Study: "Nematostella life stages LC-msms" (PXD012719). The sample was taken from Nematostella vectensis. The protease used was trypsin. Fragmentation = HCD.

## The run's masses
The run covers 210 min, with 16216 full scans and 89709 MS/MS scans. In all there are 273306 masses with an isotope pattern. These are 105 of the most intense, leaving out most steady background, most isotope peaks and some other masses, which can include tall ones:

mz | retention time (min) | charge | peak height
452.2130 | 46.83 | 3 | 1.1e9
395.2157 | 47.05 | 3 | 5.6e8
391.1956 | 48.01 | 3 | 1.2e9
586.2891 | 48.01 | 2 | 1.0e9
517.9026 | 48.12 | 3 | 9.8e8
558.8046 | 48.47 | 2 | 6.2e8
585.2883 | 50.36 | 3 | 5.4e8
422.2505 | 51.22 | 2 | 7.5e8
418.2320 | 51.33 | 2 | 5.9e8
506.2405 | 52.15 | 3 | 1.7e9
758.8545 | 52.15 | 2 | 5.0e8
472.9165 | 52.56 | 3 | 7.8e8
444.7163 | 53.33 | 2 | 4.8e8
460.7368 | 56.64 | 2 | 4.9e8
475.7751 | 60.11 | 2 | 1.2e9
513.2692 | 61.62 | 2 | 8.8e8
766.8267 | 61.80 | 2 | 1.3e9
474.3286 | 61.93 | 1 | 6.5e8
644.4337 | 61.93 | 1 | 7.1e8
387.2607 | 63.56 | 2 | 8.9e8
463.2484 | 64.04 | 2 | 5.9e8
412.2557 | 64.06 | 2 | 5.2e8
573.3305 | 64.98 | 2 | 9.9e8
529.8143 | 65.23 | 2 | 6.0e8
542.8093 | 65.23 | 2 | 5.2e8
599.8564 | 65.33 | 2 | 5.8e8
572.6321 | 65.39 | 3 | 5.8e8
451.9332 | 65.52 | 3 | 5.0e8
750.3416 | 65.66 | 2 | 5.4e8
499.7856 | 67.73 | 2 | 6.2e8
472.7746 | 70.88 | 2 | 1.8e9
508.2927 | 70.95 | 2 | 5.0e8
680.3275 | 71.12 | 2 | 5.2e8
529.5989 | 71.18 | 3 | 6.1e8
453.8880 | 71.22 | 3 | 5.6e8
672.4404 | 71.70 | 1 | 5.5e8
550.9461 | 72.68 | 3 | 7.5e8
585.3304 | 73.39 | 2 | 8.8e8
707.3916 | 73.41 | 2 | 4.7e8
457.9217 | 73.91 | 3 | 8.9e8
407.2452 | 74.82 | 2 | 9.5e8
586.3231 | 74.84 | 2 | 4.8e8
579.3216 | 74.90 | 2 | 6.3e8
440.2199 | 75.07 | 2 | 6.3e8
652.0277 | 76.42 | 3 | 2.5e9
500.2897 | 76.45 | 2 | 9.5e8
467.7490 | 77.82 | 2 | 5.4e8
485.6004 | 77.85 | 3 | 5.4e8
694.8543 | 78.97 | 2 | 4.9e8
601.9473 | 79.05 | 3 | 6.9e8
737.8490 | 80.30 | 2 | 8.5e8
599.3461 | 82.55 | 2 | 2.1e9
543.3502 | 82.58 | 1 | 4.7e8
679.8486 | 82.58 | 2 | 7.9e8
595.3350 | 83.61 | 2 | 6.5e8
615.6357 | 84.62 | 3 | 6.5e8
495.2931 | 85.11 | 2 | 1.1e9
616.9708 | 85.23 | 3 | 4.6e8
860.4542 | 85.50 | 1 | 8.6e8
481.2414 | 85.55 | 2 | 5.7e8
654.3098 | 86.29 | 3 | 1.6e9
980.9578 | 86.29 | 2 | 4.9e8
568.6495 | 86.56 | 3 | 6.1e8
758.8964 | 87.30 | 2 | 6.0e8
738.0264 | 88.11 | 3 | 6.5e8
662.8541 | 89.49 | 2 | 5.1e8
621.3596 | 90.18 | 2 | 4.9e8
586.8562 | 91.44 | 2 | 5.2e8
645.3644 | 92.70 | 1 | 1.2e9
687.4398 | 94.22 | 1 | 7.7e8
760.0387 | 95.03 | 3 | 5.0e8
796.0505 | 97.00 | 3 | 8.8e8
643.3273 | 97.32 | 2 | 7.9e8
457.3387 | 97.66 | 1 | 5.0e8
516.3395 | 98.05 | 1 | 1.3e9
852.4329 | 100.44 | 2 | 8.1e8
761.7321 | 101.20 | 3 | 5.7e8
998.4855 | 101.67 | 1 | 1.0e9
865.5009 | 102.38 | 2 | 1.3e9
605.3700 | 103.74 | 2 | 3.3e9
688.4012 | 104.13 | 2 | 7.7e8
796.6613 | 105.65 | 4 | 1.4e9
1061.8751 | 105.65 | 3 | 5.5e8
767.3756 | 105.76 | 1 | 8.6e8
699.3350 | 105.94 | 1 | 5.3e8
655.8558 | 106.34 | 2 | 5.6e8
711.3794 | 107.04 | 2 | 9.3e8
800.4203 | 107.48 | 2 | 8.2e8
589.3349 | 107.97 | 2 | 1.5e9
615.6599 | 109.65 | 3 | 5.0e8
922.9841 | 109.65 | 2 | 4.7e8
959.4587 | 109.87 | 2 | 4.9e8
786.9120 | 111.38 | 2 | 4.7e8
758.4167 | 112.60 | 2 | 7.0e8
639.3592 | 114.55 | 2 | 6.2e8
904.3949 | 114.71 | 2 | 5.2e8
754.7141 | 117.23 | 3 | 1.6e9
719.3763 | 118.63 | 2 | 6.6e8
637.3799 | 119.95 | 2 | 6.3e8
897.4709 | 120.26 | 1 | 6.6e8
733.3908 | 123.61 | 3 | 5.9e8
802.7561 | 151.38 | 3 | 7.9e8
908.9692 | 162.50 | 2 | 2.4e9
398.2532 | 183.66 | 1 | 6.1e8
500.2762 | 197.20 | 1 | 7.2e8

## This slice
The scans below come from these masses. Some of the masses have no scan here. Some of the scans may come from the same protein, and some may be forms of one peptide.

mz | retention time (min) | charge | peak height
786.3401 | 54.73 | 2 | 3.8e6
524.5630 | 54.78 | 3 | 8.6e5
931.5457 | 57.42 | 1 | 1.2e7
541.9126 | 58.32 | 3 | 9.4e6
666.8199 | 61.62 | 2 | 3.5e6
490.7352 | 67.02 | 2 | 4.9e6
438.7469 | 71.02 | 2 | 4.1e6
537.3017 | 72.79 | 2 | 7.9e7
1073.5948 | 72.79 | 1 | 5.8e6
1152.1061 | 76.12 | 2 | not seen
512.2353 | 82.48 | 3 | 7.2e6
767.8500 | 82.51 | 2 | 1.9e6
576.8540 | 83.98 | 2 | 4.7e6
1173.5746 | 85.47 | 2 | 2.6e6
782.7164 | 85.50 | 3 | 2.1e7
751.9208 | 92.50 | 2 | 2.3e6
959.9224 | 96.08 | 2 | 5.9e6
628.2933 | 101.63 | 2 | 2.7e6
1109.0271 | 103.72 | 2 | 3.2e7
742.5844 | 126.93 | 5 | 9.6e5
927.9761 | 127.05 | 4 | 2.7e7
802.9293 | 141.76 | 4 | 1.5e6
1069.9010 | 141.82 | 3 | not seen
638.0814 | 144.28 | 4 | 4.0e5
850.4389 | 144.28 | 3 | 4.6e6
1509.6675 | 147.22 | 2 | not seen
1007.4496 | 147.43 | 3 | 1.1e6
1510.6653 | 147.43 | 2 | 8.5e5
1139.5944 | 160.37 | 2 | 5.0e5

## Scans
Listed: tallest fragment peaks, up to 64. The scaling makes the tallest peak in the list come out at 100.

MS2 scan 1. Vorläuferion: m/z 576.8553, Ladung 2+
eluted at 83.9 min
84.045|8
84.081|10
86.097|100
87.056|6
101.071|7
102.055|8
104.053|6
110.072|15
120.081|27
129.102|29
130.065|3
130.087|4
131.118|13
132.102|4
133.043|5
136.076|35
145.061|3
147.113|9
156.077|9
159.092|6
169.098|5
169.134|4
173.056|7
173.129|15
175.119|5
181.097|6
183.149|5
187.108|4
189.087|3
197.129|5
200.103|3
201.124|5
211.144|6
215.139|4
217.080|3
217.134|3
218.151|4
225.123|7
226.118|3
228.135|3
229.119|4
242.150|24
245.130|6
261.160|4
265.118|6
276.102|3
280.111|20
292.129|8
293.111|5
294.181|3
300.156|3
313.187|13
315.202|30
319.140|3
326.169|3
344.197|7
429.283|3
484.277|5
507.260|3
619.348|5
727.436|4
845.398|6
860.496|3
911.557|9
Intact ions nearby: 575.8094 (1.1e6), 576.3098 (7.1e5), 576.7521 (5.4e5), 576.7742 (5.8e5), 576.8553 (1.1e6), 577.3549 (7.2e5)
Proposed sequence: IQAILDAIPAK (0.99)
From: phosphoglucomutase (alpha-D-glucose-1,6-bisphosphate-dependent) (NEMVEDRAFT_v1g235307, A7SDH5)
Labelled peaks:
imm Q-NH3: 84.045
imm K-NH3: 84.081
imm L/I: 86.097
imm Q: 101.071
y1-H2O: 129.102
y1-NH3: 130.087
y1: 147.113
y2-NH3: 201.124
y2: 218.151
b2-NH3: 225.123
b2: 242.150
LDA internal: 300.156
b3: 313.187
y3: 315.202
y7: 727.436
y9: 911.557

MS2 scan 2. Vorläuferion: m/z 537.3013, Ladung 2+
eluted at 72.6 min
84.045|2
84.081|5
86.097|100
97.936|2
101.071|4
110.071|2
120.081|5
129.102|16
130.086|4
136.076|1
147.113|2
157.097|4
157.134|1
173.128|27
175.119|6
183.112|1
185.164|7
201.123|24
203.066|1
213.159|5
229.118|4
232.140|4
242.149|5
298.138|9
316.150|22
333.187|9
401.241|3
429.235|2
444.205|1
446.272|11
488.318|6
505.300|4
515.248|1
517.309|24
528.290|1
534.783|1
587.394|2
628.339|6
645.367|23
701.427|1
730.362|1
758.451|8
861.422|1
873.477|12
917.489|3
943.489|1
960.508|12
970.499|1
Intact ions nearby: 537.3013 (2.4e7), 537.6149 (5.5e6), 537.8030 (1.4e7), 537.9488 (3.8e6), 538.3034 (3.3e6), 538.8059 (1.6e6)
Proposed sequence: ISDLQALTGR (0.99)
From: phosphoglucomutase (alpha-D-glucose-1,6-bisphosphate-dependent) (NEMVEDRAFT_v1g235307, A7SDH5)
Labelled peaks:
imm Q-NH3: 84.045
imm L/I: 86.097
imm Q: 101.071
a2: 173.128
y1: 175.119
b2-H2O: 183.112
b2: 201.123
SD internal: 203.066
DL internal: 229.118
y2: 232.140
LQ internal: 242.149
b3-H2O: 298.138
b3: 316.150
y3: 333.187
a4: 401.241
b4: 429.235
SDLQ internal: 444.205
y4: 446.272
y5: 517.309
precursor-H2O 2+: 528.290
y6: 645.367
y7: 758.451
y8: 873.477
y9-NH3: 943.489
y9: 960.508

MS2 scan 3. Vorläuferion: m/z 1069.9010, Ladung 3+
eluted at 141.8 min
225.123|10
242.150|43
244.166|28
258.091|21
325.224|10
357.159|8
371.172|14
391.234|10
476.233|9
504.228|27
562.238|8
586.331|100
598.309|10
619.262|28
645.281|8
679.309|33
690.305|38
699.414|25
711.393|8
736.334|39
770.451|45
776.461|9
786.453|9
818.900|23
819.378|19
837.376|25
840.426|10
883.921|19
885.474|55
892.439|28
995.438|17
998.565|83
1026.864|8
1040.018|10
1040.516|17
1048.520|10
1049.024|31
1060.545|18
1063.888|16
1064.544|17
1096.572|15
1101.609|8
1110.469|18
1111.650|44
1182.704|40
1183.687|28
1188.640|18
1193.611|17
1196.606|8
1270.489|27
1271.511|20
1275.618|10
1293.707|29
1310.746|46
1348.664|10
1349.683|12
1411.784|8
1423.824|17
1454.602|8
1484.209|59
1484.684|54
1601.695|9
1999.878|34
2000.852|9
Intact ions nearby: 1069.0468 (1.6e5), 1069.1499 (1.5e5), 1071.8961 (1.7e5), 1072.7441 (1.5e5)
Proposed sequence: KPVSVFQQTNYTENFIQAILDAIPAKDR picked at isotope +1 (0.99)
From: phosphoglucomutase (alpha-D-glucose-1,6-bisphosphate-dependent) (NEMVEDRAFT_v1g235307, A7SDH5)
Labelled peaks:
IQ internal: 242.150
b3: 325.224
y5: 586.331
y6: 699.414
y7: 770.451
b7: 786.453
b14 2+: 818.900
b15-NH3 2+: 883.921
y8: 885.474
b15 2+: 892.439
y9: 998.565
y27 3+: 1026.864
b18-NH3 2+: 1040.018
b18-NH3 2+ iso1: 1040.516
b18 2+: 1048.520
b18 2+ iso1: 1049.024
precursor-NH3 3+: 1063.888
y19 2+: 1096.572
y10: 1111.650
b11-NH3: 1275.618
y12-NH3: 1293.707
y12: 1310.746
y13: 1423.824

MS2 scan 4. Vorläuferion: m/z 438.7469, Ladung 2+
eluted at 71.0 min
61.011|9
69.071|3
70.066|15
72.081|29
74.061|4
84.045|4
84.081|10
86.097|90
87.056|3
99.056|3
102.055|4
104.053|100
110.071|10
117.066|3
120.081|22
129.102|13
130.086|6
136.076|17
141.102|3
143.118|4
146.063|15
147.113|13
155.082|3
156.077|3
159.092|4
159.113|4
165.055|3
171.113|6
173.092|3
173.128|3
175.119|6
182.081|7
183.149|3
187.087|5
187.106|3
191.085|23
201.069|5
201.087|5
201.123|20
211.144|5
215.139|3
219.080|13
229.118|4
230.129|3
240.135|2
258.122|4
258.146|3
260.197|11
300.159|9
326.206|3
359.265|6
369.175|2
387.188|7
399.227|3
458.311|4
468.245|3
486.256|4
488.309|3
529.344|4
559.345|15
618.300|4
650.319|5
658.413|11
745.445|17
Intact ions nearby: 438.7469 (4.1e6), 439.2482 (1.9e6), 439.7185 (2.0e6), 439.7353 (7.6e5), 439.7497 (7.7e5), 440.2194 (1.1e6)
Proposed sequence: MSVAEVLK (0.99)
From: phosphoglucomutase (alpha-D-glucose-1,6-bisphosphate-dependent) (NEMVEDRAFT_v1g235307, A7SDH5)
Labelled peaks:
imm V: 72.081
imm E-H2O: 84.045
imm K-NH3: 84.081
imm L/I: 86.097
imm E: 102.055
imm M: 104.053
y1-H2O: 129.102
y1-NH3: 130.086
VA-CO internal: 143.118
y1: 147.113
SV-CO internal: 159.113
VA internal: 171.113
AE-CO internal: 173.092
SV internal: 187.106
a2: 191.085
b2-H2O: 201.069
AE internal: 201.087
EV-CO internal: 201.123
b2: 219.080
EV internal: 229.118
SVA-H2O internal: 240.135
SVA internal: 258.146
y2: 260.197
y3: 359.265
SVAE internal: 387.188
VAEV internal: 399.227
y4: 488.309
y5: 559.345
y6: 658.413
y7: 745.445

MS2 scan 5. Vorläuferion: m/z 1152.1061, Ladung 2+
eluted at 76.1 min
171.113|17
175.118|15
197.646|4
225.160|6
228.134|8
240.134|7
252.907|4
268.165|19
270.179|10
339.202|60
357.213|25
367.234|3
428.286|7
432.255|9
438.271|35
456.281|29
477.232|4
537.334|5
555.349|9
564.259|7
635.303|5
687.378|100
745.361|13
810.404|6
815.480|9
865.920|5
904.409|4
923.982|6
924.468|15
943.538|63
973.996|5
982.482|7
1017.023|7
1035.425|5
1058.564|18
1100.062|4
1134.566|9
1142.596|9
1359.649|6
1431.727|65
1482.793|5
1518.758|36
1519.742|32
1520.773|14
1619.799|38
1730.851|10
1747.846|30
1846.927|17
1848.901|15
Proposed sequence: VAVSVVQTSPFEDQKPGTSGLR picked at isotope +1 (0.99)
From: phosphoglucomutase (alpha-D-glucose-1,6-bisphosphate-dependent) (NEMVEDRAFT_v1g235307, A7SDH5)
Labelled peaks:
b2: 171.113
y1: 175.118
VQ internal: 228.134
b3: 270.179
b4-H2O: 339.202
b4: 357.213
a5: 428.286
y4: 432.255
b5-H2O: 438.271
b5: 456.281
b6-H2O: 537.334
b6: 555.349
y7: 687.378
y15 2+: 810.404
y8: 815.480
y16-NH3 2+: 865.920
y17 2+: 923.982
y9: 943.538
y19 2+: 1017.023
y10: 1058.564
precursor-H2O 2+: 1142.596
y13: 1431.727
y14: 1518.758
y15: 1619.799
y16-NH3: 1730.851
y16: 1747.846
y17: 1846.927

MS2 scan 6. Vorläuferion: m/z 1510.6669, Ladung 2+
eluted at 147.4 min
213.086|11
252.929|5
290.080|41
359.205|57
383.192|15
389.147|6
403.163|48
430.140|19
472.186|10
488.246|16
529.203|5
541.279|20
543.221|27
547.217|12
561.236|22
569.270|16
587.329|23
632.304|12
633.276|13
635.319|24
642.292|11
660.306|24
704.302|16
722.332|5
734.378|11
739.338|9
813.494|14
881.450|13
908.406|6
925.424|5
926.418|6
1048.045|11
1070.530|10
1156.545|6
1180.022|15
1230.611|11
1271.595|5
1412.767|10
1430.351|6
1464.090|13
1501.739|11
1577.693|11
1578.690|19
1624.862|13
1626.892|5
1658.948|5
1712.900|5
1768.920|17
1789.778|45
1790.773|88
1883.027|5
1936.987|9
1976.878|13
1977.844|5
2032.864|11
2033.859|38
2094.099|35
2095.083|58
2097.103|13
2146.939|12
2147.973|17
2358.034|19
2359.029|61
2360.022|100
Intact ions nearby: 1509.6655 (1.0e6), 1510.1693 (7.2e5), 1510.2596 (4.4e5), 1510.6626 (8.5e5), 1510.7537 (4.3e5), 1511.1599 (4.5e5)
Proposed sequence: C(+57.02)ELSAVPDIGWPDC(+57.02)FN(+0.98)SGMFVFEPSR picked at isotope +2 (0.90)
From: glycogenin glucosyltransferase (NEMVEDRAFT_v1g129041, A7SRP6)
Labelled peaks:
PD internal: 213.086
b2: 290.080
y3: 359.205
AVPD internal: 383.192
b3: 403.163
b4-H2O: 472.186
y4: 488.246
b5-H2O: 543.221
b5: 561.236
PDIGW internal: 569.270
y5: 635.319
b6-H2O: 642.292
b6: 660.306
y6: 734.378
b7-H2O: 739.338
y7: 881.450
y10: 1156.545
y20 2+: 1180.022
y11: 1271.595
y13: 1578.690
y15: 1790.773
y17: 2033.859
y18: 2146.939
y20: 2359.029
y20 iso1: 2360.022

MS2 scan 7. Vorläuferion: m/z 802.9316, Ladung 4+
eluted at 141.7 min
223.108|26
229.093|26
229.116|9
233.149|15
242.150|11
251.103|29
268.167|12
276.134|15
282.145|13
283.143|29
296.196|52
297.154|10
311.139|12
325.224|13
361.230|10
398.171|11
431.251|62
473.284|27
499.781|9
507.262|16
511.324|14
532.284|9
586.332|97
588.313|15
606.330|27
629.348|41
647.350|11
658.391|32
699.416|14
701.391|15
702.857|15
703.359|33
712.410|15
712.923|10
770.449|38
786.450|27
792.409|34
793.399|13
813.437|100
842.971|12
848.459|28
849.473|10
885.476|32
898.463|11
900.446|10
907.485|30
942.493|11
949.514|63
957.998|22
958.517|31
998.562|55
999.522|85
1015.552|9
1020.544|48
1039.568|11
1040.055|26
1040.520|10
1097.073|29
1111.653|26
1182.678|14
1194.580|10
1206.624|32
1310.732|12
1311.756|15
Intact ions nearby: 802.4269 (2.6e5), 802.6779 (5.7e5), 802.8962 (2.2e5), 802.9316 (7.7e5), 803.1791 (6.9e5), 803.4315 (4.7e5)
Proposed sequence: KPVSVFQQTNYTENFIQAILDAIPAKDR picked at isotope +2 (0.90)
From: phosphoglucomutase (alpha-D-glucose-1,6-bisphosphate-dependent) (NEMVEDRAFT_v1g235307, A7SDH5)
Labelled peaks:
b3: 325.224
y9 2+: 499.781
b5: 511.324
y5: 586.332
y12-NH3 2+: 647.350
b6: 658.391
y6: 699.416
y13 2+: 712.410
y7: 770.449
b7: 786.450
y15 2+: 842.971
y8: 885.476
y16 2+: 907.485
y17-NH3 2+: 949.514
y9: 998.562
b9: 1015.552
y10: 1111.653
y11: 1182.678
y12: 1310.732

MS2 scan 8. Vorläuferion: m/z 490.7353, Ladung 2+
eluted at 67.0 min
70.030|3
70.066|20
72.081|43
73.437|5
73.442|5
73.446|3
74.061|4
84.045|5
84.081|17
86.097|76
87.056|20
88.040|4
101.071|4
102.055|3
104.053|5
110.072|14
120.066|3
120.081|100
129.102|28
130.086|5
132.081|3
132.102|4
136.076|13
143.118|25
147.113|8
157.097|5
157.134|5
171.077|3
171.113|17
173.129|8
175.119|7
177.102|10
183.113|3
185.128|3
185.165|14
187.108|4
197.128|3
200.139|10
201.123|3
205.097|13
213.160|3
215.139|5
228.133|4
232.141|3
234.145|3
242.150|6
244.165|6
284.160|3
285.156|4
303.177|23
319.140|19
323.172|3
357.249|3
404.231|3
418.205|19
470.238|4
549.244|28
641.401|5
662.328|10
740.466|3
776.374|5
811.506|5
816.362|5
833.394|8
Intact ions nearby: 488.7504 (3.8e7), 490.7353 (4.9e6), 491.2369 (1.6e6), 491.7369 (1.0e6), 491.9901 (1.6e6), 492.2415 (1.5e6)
Proposed sequence: FGNLMDAGR (0.99)
From: phosphoglucomutase (alpha-D-glucose-1,6-bisphosphate-dependent) (NEMVEDRAFT_v1g235307, A7SDH5)
Labelled peaks:
imm L/I: 86.097
imm N: 87.056
imm D: 88.040
imm M: 104.053
imm F: 120.081
y1: 175.119
a2: 177.102
NL-CO internal: 200.139
b2: 205.097
NL internal: 228.133
y2: 232.141
GNL internal: 285.156
y3: 303.177
b3: 319.140
y4: 418.205
y5: 549.244
y6: 662.328
y7: 776.374
y8-NH3: 816.362
y8: 833.394

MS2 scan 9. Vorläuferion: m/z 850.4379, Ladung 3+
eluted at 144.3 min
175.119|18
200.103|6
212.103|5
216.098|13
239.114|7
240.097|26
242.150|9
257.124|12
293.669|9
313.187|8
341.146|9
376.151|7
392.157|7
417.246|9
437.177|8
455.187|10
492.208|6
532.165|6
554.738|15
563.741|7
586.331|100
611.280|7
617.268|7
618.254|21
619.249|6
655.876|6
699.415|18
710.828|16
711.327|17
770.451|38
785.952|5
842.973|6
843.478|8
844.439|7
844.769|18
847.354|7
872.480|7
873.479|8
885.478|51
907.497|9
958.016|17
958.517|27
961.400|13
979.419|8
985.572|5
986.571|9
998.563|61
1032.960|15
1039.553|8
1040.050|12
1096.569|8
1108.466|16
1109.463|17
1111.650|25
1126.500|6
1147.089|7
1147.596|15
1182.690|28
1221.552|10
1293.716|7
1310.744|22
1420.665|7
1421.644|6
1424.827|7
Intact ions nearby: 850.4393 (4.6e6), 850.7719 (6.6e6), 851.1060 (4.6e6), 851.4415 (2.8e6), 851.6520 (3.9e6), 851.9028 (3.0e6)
Proposed sequence: QQTNYTENFIQAILDAIPAKDR (0.99)
From: phosphoglucomutase (alpha-D-glucose-1,6-bisphosphate-dependent) (NEMVEDRAFT_v1g235307, A7SDH5)
Labelled peaks:
y1: 175.119
QA internal: 200.103
TN internal: 216.098
b2-H2O: 239.114
b2-NH3: 240.097
IQ internal: 242.150
b2: 257.124
y5 2+: 293.669
IQA internal: 313.187
b3-NH3: 341.146
b4-NH3: 455.187
TENF internal: 492.208
y5: 586.331
b5-H2O: 617.268
b5-NH3: 618.254
y12 2+: 655.876
y6: 699.415
y7: 770.451
y14 2+: 785.952
y15 2+: 842.973
y15 2+ iso1: 843.478
precursor-H2O 3+: 844.439
precursor-NH3 3+: 844.769
b7-H2O: 847.354
y8: 885.478
y16 2+: 907.497
y17 2+: 958.016
y17 2+ iso1: 958.517
b8-H2O: 961.400
b8: 979.419
y9: 998.563
y18 2+: 1039.553
y18 2+ iso1: 1040.050
y19 2+: 1096.569
b9-H2O: 1108.466
b9-NH3: 1109.463
y10: 1111.650
y20 2+: 1147.089
y20 2+ iso1: 1147.596
y11: 1182.690
b10-H2O: 1221.552
y12-NH3: 1293.716
y12: 1310.744
b12-H2O: 1420.665
b12-NH3: 1421.644

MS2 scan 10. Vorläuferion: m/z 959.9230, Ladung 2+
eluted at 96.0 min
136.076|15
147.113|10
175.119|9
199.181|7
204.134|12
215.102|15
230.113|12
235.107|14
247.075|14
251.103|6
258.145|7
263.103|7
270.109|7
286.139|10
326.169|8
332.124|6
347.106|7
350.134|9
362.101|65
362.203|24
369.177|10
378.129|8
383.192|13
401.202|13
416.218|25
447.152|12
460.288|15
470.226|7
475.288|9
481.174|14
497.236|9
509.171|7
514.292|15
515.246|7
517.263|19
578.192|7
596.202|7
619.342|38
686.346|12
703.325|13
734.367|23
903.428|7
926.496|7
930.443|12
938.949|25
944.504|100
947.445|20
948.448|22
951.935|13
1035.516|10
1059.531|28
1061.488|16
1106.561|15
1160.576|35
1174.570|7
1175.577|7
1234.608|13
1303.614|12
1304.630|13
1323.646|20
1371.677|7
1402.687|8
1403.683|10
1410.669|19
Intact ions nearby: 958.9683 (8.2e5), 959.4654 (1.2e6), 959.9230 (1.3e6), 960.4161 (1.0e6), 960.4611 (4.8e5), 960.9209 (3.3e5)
Proposed sequence: MDDFSYTDPIDGSISQK (0.99)
From: phosphoglucomutase (alpha-D-glucose-1,6-bisphosphate-dependent) (NEMVEDRAFT_v1g235307, A7SDH5)
Labelled peaks:
imm Y: 136.076
y1: 147.113
FS internal: 235.107
b2: 247.075
SY internal: 251.103
y2-NH3: 258.145
DF internal: 263.103
IDG internal: 286.139
DPI internal: 326.169
DFS-H2O internal: 332.124
DFS internal: 350.134
b3: 362.101
y3: 362.203
DDF internal: 378.129
PIDG internal: 383.192
PIDGS internal: 470.226
y4: 475.288
a4: 481.174
b4: 509.171
b5-H2O: 578.192
b5: 596.202
y6: 619.342
y7: 734.367
y9-H2O: 926.496
y9: 944.504
y10: 1059.531
y11: 1160.576
y12: 1323.646
y13: 1410.669

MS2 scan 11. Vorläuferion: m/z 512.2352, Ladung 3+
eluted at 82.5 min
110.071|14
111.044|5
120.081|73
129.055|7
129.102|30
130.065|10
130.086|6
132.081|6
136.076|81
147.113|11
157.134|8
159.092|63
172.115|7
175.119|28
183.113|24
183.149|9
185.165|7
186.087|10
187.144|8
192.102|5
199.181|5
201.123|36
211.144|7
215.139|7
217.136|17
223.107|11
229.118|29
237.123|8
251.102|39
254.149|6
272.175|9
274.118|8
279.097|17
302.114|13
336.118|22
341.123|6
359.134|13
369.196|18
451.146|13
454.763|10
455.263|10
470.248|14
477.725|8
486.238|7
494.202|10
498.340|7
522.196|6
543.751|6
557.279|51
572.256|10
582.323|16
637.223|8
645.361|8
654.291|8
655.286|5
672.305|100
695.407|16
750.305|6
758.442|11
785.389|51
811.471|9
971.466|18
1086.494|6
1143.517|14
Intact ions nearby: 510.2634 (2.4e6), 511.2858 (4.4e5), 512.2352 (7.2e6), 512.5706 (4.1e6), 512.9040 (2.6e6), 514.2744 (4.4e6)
Proposed sequence: IDYGDWIDSTGHR (0.99)
From: Uncharacterized protein (NEMVEDRAFT_v1g243799, A7S9P5)
Labelled peaks:
imm H: 110.071
imm Y: 136.076
imm W: 159.092
y1: 175.119
a2: 201.123
b2: 229.118
DY-CO internal: 251.102
DW-CO internal: 274.118
DY internal: 279.097
DW internal: 302.114
DYG internal: 336.118
GDW internal: 359.134
y3: 369.196
DYGD internal: 451.146
y4: 470.248
y8-NH3 2+: 477.725
y8 2+: 486.238
YGDW internal: 522.196
y9 2+: 543.751
y5: 557.279
y10 2+: 572.256
y6-H2O: 654.291
y6: 672.305
b6: 750.305
y7: 785.389
y8: 971.466
y9: 1086.494
y10: 1143.517

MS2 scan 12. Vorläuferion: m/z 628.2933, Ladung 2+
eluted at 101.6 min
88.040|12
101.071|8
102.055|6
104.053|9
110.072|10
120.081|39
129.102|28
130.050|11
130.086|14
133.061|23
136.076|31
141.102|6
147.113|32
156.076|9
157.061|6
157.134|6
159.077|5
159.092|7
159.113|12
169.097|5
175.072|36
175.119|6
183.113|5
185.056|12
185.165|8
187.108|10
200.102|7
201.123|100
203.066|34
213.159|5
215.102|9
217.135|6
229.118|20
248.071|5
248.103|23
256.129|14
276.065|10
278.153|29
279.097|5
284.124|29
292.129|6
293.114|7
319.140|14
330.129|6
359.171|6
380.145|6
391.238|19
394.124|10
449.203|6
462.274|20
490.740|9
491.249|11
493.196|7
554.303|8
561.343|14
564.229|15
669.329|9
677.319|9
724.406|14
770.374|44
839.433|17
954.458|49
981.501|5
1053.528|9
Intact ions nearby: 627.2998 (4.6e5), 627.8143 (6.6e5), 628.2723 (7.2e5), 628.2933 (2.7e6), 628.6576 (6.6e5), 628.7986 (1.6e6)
Proposed sequence: DSVDDYVALMK (0.90)
From: phosphoglucomutase (alpha-D-glucose-1,6-bisphosphate-dependent) (NEMVEDRAFT_v1g235307, A7SDH5)
Labelled peaks:
a1: 88.040
imm M: 104.053
y1-H2O: 129.102
y1-NH3: 130.086
imm Y: 136.076
y1: 147.113
a2: 175.072
b2-H2O: 185.056
b2: 203.066
y2: 278.153
b3-H2O: 284.124
VDD internal: 330.129
y3: 391.238
DDY internal: 394.124
DYVA internal: 449.203
y4: 462.274
VDDY internal: 493.196
y5: 561.343
y6: 724.406
y7: 839.433
y8: 954.458
y9: 1053.528

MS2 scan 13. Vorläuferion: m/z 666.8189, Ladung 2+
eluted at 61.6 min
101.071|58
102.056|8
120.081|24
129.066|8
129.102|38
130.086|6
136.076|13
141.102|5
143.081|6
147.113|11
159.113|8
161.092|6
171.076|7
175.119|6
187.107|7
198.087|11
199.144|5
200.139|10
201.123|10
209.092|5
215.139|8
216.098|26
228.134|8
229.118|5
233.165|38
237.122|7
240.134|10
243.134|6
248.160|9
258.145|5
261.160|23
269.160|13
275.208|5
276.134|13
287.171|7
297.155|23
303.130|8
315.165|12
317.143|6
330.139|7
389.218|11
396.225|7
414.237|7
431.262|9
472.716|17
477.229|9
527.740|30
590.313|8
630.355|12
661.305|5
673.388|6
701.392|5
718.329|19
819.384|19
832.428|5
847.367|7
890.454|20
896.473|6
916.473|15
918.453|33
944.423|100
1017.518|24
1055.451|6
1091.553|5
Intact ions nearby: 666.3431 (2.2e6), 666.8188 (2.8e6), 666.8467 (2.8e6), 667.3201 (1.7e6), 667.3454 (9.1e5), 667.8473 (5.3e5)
Proposed sequence: no reliable match

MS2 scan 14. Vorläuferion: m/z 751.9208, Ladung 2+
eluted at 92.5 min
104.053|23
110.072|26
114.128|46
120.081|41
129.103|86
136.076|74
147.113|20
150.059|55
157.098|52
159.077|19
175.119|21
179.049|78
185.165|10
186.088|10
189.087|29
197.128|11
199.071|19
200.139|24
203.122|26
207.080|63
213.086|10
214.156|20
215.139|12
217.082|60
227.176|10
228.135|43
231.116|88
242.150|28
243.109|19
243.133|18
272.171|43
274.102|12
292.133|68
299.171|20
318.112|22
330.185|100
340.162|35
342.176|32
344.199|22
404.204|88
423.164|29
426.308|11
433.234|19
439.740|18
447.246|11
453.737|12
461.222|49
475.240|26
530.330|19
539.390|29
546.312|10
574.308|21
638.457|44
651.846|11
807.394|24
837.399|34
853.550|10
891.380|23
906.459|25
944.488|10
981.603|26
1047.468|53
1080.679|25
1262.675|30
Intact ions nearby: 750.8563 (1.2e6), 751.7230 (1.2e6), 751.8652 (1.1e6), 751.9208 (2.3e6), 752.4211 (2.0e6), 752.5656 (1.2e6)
Proposed sequence: KLALLVTNQVSEGM (0.90)
From: glycogenin glucosyltransferase (NEMVEDRAFT_v1g129041, A7SRP6)
Labelled peaks:
imm M: 104.053
y1: 150.059
y2: 207.080
y3-H2O: 318.112
b4: 426.308
b5: 539.390
b6: 638.457
b8: 853.550
b9: 981.603
b10: 1080.679

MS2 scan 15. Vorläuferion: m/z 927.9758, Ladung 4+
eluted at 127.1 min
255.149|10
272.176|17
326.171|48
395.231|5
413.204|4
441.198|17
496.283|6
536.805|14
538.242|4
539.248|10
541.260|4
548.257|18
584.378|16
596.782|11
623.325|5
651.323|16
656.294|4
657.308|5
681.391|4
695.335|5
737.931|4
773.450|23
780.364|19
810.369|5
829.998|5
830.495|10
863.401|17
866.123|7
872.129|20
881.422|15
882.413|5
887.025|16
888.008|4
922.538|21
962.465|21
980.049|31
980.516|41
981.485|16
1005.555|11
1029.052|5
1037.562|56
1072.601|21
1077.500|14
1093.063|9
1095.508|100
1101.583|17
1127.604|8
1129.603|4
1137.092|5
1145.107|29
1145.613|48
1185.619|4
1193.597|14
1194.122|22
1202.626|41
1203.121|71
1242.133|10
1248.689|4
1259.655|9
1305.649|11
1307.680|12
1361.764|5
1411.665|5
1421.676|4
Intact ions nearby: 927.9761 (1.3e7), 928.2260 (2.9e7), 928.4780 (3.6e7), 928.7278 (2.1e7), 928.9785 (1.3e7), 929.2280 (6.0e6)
Proposed sequence: VWDHLETVDPLDSQDDANLALLSRPELGITFTK (0.99)
From: glycogenin glucosyltransferase (NEMVEDRAFT_v1g129041, A7SRP6)
Labelled peaks:
b5 2+: 326.171
y3: 395.231
TVDP internal: 413.204
DPLD internal: 441.198
y4: 496.283
b4: 538.242
b9-H2O 2+: 539.248
PLDSQ internal: 541.260
b9 2+: 548.257
b10 2+: 596.782
a5: 623.325
b5: 651.323
y12 2+: 681.391
y13 2+: 737.931
y14 2+: 773.450
b6: 780.364
y15 2+: 829.998
y15 2+ iso1: 830.495
b7-H2O: 863.401
y24 3+: 872.129
b7: 881.422
y16 2+: 887.025
y17 2+: 922.538
b8-H2O: 962.465
y18 2+: 980.049
y9: 1005.555
y19-NH3 2+: 1029.052
y19 2+: 1037.562
b9-H2O: 1077.500
y20-NH3 2+: 1093.063
b9: 1095.508
y20 2+: 1101.583
y21 2+: 1145.107
y21 2+ iso1: 1145.613
y22-H2O 2+: 1193.597
y22-NH3 2+: 1194.122
y22 2+: 1202.626
y22 2+ iso1: 1203.121
y11: 1248.689
b11: 1305.649
y24 2+: 1307.680
y12: 1361.764

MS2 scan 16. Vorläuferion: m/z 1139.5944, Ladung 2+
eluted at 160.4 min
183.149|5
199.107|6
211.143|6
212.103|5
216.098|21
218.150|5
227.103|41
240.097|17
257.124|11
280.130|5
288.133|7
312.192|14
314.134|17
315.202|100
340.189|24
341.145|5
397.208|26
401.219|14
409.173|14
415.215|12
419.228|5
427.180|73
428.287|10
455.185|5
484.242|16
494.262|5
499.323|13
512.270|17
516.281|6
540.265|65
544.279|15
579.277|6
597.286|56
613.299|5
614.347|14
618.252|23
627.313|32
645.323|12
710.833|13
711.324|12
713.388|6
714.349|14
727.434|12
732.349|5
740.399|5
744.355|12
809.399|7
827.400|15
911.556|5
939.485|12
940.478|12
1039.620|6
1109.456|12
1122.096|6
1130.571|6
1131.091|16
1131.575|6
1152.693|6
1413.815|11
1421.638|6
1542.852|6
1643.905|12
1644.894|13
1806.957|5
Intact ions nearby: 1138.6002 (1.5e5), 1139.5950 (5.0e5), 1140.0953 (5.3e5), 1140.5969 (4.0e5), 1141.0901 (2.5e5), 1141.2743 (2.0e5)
Relative to scan 9, the neutral mass is about 271.12 Da lighter. Recurring here: scan 9's b2. Shifted by that mass: that scan's y6 to 428.287 (y4 here), y7 to 499.323 (y5 here), y8 to 614.347 (y6 here), y9 to 727.434 (y7 here), y11 to 911.556 (y9 here).
Proposed sequence: QQTNYTENFIQAILDAIPAK (0.99)
From: phosphoglucomutase (alpha-D-glucose-1,6-bisphosphate-dependent) (NEMVEDRAFT_v1g235307, A7SDH5)
Labelled peaks:
y2: 218.150
b2-NH3: 240.097
b2: 257.124
y3: 315.202
b3-NH3: 341.145
DAIP internal: 397.208
y4: 428.287
b4-NH3: 455.185
y5: 499.323
y6: 614.347
b5-NH3: 618.252
y7: 727.434
y9: 911.556
y10: 1039.620
b9-NH3: 1109.456
precursor-H2O 2+: 1130.571
y11: 1152.693
y13: 1413.815
b12-NH3: 1421.638
y14: 1542.852
y15: 1643.905
y16: 1806.957

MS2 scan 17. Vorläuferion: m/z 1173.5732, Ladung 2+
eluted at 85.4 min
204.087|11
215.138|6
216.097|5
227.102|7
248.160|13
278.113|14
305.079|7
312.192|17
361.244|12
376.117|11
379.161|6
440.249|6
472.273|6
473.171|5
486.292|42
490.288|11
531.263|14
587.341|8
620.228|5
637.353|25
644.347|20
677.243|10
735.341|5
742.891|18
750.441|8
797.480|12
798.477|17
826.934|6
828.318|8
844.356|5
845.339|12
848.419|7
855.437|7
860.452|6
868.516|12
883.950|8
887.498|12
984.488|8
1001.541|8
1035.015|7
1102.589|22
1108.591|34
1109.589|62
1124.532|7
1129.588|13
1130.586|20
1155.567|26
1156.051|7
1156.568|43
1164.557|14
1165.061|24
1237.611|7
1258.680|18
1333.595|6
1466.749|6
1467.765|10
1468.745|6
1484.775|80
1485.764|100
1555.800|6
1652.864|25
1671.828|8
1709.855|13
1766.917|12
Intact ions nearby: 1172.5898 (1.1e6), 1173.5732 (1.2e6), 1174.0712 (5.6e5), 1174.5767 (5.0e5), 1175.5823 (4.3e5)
Proposed sequence: YNTSNGGPAPEGVTNHIFELTK (0.99)
From: phosphoglucomutase (alpha-D-glucose-1,6-bisphosphate-dependent) (NEMVEDRAFT_v1g235307, A7SDH5)
Labelled peaks:
LT internal: 215.138
NT internal: 216.097
PE internal: 227.102
y2: 248.160
b2: 278.113
y3: 361.244
b3: 379.161
y4-H2O: 472.273
y4: 490.288
b6-NH3: 620.228
y5: 637.353
y13 2+: 742.891
y6: 750.441
y15 2+: 826.934
b9-H2O: 844.356
b9-NH3: 845.339
y17 2+: 883.950
y7: 887.498
y19 2+: 984.488
y8: 1001.541
y20 2+: 1035.015
y9: 1102.589
precursor-H2O 2+: 1164.557
precursor-NH3 2+: 1165.061
y11: 1258.680
y13-H2O: 1466.749
y13-H2O iso1: 1467.765
y13: 1484.775
y14: 1555.800
y15: 1652.864
y17: 1766.917

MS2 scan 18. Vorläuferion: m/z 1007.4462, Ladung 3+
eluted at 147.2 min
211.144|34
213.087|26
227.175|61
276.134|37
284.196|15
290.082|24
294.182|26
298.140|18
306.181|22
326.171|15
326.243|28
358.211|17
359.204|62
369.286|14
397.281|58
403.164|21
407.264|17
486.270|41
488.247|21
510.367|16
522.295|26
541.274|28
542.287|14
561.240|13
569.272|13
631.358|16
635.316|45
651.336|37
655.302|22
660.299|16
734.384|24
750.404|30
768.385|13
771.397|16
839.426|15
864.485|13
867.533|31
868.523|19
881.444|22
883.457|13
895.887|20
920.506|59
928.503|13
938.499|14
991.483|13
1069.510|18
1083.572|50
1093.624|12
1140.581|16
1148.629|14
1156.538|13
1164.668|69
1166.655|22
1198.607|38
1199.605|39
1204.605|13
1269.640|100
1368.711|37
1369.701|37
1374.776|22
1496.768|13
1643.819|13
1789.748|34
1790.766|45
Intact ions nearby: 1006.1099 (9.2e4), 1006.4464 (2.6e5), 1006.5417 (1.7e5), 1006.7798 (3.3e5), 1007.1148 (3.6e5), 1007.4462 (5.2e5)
Proposed sequence: C(+57.02)ELSAVPDIGWPDC(+57.02)FN(+0.98)SGMFVFEPSR picked at isotope +2 (0.85) or other (0.15)
From: glycogenin glucosyltransferase (NEMVEDRAFT_v1g129041, A7SRP6)
Labelled peaks:
b2: 290.082
PDI internal: 326.171
y3: 359.204
b3: 403.164
y4: 488.247
b5: 561.240
PDIGW internal: 569.272
y5: 635.316
b6: 660.299
y6: 734.384
y7: 881.444
y15 2+: 895.887
y9: 1069.510
y10: 1156.538
y15: 1790.766

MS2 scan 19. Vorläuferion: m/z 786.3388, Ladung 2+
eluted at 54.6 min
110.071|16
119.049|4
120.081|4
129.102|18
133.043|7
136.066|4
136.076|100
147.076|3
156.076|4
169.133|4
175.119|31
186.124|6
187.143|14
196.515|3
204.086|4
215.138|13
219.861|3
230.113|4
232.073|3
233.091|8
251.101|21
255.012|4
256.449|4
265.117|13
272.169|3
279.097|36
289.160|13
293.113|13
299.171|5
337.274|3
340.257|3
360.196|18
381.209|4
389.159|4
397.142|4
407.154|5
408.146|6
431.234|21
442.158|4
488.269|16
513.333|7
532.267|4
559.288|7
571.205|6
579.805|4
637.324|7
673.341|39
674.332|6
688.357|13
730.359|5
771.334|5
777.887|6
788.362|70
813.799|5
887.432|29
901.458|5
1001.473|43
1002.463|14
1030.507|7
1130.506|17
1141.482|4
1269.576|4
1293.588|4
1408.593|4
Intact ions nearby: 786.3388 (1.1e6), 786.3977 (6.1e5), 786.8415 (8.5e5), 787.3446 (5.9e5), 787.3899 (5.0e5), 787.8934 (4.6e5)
Proposed sequence: YDYENVDNQAANR (0.99)
From: phosphoglucomutase (alpha-D-glucose-1,6-bisphosphate-dependent) (NEMVEDRAFT_v1g235307, A7SDH5)
Labelled peaks:
imm Y: 136.076
y1: 175.119
a2: 251.101
YE-CO internal: 265.117
b2: 279.097
y2: 289.160
YE internal: 293.113
y3: 360.196
YEN internal: 407.154
y4: 431.234
b3: 442.158
y5: 559.288
b4: 571.205
y6: 673.341
y7-NH3: 771.334
y7: 788.362
y8: 887.432
y9: 1001.473
y10: 1130.506
y11: 1293.588
y12: 1408.593

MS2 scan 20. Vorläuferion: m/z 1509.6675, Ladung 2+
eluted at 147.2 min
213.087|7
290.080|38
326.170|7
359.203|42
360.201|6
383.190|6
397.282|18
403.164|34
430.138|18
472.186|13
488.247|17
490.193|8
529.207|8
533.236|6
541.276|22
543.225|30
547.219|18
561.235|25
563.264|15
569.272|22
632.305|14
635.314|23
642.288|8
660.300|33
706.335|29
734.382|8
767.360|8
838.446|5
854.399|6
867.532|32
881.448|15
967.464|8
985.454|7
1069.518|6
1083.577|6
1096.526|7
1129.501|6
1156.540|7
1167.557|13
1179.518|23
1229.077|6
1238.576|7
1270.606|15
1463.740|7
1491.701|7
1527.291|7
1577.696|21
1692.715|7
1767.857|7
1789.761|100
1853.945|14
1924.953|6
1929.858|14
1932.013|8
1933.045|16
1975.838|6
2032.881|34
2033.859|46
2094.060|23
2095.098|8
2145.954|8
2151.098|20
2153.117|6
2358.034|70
Proposed sequence: C(+57.02)ELSAVPDIGWPDC(+57.02)FNSGMFVFEPSR picked at isotope +1 (0.99)
From: glycogenin glucosyltransferase (NEMVEDRAFT_v1g129041, A7SRP6)
Labelled peaks:
PD internal: 213.087
b2: 290.080
PDI internal: 326.170
y3: 359.203
AVPD internal: 383.190
b3: 403.164
b4-H2O: 472.186
y4: 488.247
b4: 490.193
a5: 533.236
b5-H2O: 543.225
b5: 561.235
PDIGW internal: 569.272
a6: 632.305
y5: 635.314
b6-H2O: 642.288
b6: 660.300
y6: 734.382
y7: 881.448
b9-H2O: 967.464
b9: 985.454
y9: 1069.518
y10: 1156.540
y20 2+: 1179.518
y21 2+: 1229.077
y11: 1270.606
y13: 1577.696
y14: 1692.715
y15: 1789.761
y16: 1975.838
y17: 2032.881
y18: 2145.954
y20: 2358.034

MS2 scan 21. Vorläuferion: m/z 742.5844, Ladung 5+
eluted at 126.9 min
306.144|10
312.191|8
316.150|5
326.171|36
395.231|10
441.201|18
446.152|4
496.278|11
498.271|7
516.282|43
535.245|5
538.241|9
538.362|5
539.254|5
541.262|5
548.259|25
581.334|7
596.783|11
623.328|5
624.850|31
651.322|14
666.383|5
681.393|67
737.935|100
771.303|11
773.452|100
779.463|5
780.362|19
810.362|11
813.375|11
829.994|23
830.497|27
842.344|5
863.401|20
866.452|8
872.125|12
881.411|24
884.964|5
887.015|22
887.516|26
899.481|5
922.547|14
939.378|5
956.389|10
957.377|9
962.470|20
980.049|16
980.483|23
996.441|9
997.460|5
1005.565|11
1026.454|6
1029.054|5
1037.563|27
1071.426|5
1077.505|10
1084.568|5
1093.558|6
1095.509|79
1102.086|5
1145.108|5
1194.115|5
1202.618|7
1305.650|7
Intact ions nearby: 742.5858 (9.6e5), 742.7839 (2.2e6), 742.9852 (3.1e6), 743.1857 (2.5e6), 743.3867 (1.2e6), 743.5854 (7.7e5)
The same neutral mass as scan 15, in a different charge state and at about the same time. The peaks in common include scan 15's y14 2+, y15 2+, y16 2+, y18 2+, y19 2+, y21 2+, y22 2+ and y24 3+.
Proposed sequence: VWDHLETVDPLDSQDDANLALLSRPELGITFTK (0.99)
From: glycogenin glucosyltransferase (NEMVEDRAFT_v1g129041, A7SRP6)
Labelled peaks:
TVD internal: 316.150
DPL internal: 326.171
y3: 395.231
DPLD internal: 441.201
DSQD internal: 446.152
y4: 496.278
b4: 538.241
b9-H2O 2+: 539.254
PLDSQ internal: 541.262
b9 2+: 548.259
y10 2+: 581.334
b10 2+: 596.783
a5: 623.328
y11 2+: 624.850
b5: 651.322
y6: 666.383
y12 2+: 681.393
y13 2+: 737.935
y14 2+: 773.452
y7: 779.463
b6: 780.362
y15 2+: 829.994
y15 2+ iso1: 830.497
b7-H2O: 863.401
y24 3+: 872.125
b7: 881.411
y16 2+: 887.015
y16 2+ iso1: 887.516
b8-H2O: 962.470
y18 2+: 980.049
b8: 980.483
y9: 1005.565
y19-NH3 2+: 1029.054
y19 2+: 1037.563
b9-H2O: 1077.505
b9: 1095.509
y21 2+: 1145.108
y22-NH3 2+: 1194.115
y22 2+: 1202.618
b11: 1305.650

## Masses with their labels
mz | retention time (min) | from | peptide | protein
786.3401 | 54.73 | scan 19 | YDYENVDNQAANR | phosphoglucomutase (alpha-D-glucose-1,6-bisphosphate-dependent) (A7SDH5)
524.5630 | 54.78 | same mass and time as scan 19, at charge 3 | YDYENVDNQAANR | phosphoglucomutase (alpha-D-glucose-1,6-bisphosphate-dependent) (A7SDH5)
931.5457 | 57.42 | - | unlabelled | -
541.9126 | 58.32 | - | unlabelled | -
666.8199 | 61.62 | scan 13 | unlabelled | -
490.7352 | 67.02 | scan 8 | FGNLMDAGR | phosphoglucomutase (alpha-D-glucose-1,6-bisphosphate-dependent) (A7SDH5)
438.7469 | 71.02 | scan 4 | MSVAEVLK | phosphoglucomutase (alpha-D-glucose-1,6-bisphosphate-dependent) (A7SDH5)
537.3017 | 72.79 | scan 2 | ISDLQALTGR | phosphoglucomutase (alpha-D-glucose-1,6-bisphosphate-dependent) (A7SDH5)
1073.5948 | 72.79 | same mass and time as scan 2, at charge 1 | ISDLQALTGR | phosphoglucomutase (alpha-D-glucose-1,6-bisphosphate-dependent) (A7SDH5)
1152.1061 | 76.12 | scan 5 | VAVSVVQTSPFEDQKPGTSGLR picked at isotope +1 | phosphoglucomutase (alpha-D-glucose-1,6-bisphosphate-dependent) (A7SDH5)
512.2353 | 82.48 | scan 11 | IDYGDWIDSTGHR | Uncharacterized protein (A7S9P5)
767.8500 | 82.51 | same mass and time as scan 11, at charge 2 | IDYGDWIDSTGHR | Uncharacterized protein (A7S9P5)
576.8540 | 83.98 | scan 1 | IQAILDAIPAK | phosphoglucomutase (alpha-D-glucose-1,6-bisphosphate-dependent) (A7SDH5)
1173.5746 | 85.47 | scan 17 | YNTSNGGPAPEGVTNHIFELTK | phosphoglucomutase (alpha-D-glucose-1,6-bisphosphate-dependent) (A7SDH5)
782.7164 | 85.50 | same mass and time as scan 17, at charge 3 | YNTSNGGPAPEGVTNHIFELTK | phosphoglucomutase (alpha-D-glucose-1,6-bisphosphate-dependent) (A7SDH5)
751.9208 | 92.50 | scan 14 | KLALLVTNQVSEGM | glycogenin glucosyltransferase (A7SRP6)
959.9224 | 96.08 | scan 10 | MDDFSYTDPIDGSISQK | phosphoglucomutase (alpha-D-glucose-1,6-bisphosphate-dependent) (A7SDH5)
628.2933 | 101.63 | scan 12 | DSVDDYVALMK | phosphoglucomutase (alpha-D-glucose-1,6-bisphosphate-dependent) (A7SDH5)
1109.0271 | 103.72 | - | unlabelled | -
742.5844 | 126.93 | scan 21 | VWDHLETVDPLDSQDDANLALLSRPELGITFTK | glycogenin glucosyltransferase (A7SRP6)
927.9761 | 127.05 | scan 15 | VWDHLETVDPLDSQDDANLALLSRPELGITFTK | glycogenin glucosyltransferase (A7SRP6)
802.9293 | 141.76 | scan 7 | KPVSVFQQTNYTENFIQAILDAIPAKDR picked at isotope +2 | phosphoglucomutase (alpha-D-glucose-1,6-bisphosphate-dependent) (A7SDH5)
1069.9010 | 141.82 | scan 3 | KPVSVFQQTNYTENFIQAILDAIPAKDR picked at isotope +1 | phosphoglucomutase (alpha-D-glucose-1,6-bisphosphate-dependent) (A7SDH5)
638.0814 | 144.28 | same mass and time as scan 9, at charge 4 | QQTNYTENFIQAILDAIPAKDR | phosphoglucomutase (alpha-D-glucose-1,6-bisphosphate-dependent) (A7SDH5)
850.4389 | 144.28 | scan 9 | QQTNYTENFIQAILDAIPAKDR | phosphoglucomutase (alpha-D-glucose-1,6-bisphosphate-dependent) (A7SDH5)
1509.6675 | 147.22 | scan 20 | C(+57.02)ELSAVPDIGWPDC(+57.02)FNSGMFVFEPSR picked at isotope +1 | glycogenin glucosyltransferase (A7SRP6)
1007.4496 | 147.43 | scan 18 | C(+57.02)ELSAVPDIGWPDC(+57.02)FN(+0.98)SGMFVFEPSR picked at isotope +2 | glycogenin glucosyltransferase (A7SRP6)
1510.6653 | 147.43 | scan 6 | C(+57.02)ELSAVPDIGWPDC(+57.02)FN(+0.98)SGMFVFEPSR picked at isotope +2 | glycogenin glucosyltransferase (A7SRP6)
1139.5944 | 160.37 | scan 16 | QQTNYTENFIQAILDAIPAK | phosphoglucomutase (alpha-D-glucose-1,6-bisphosphate-dependent) (A7SDH5)

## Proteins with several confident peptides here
- Scans 1, 2, 3, 4, 5, 7, 8, 9, 10, 12, 16, 17 and 19: 12 peptides of phosphoglucomutase (alpha-D-glucose-1,6-bisphosphate-dependent) (NEMVEDRAFT_v1g235307, A7SDH5). These scans cover residues 2-51, 130-151, 187-197, 362-370, 407-414, 428-440, 475-491 and 550-559 of its 566 residues.
- Scans 6, 14, 15, 18, 20 and 21: 3 peptides of glycogenin glucosyltransferase (NEMVEDRAFT_v1g129041, A7SRP6). These scans cover residues 39-52, 59-91 and 123-148 of its 264 residues.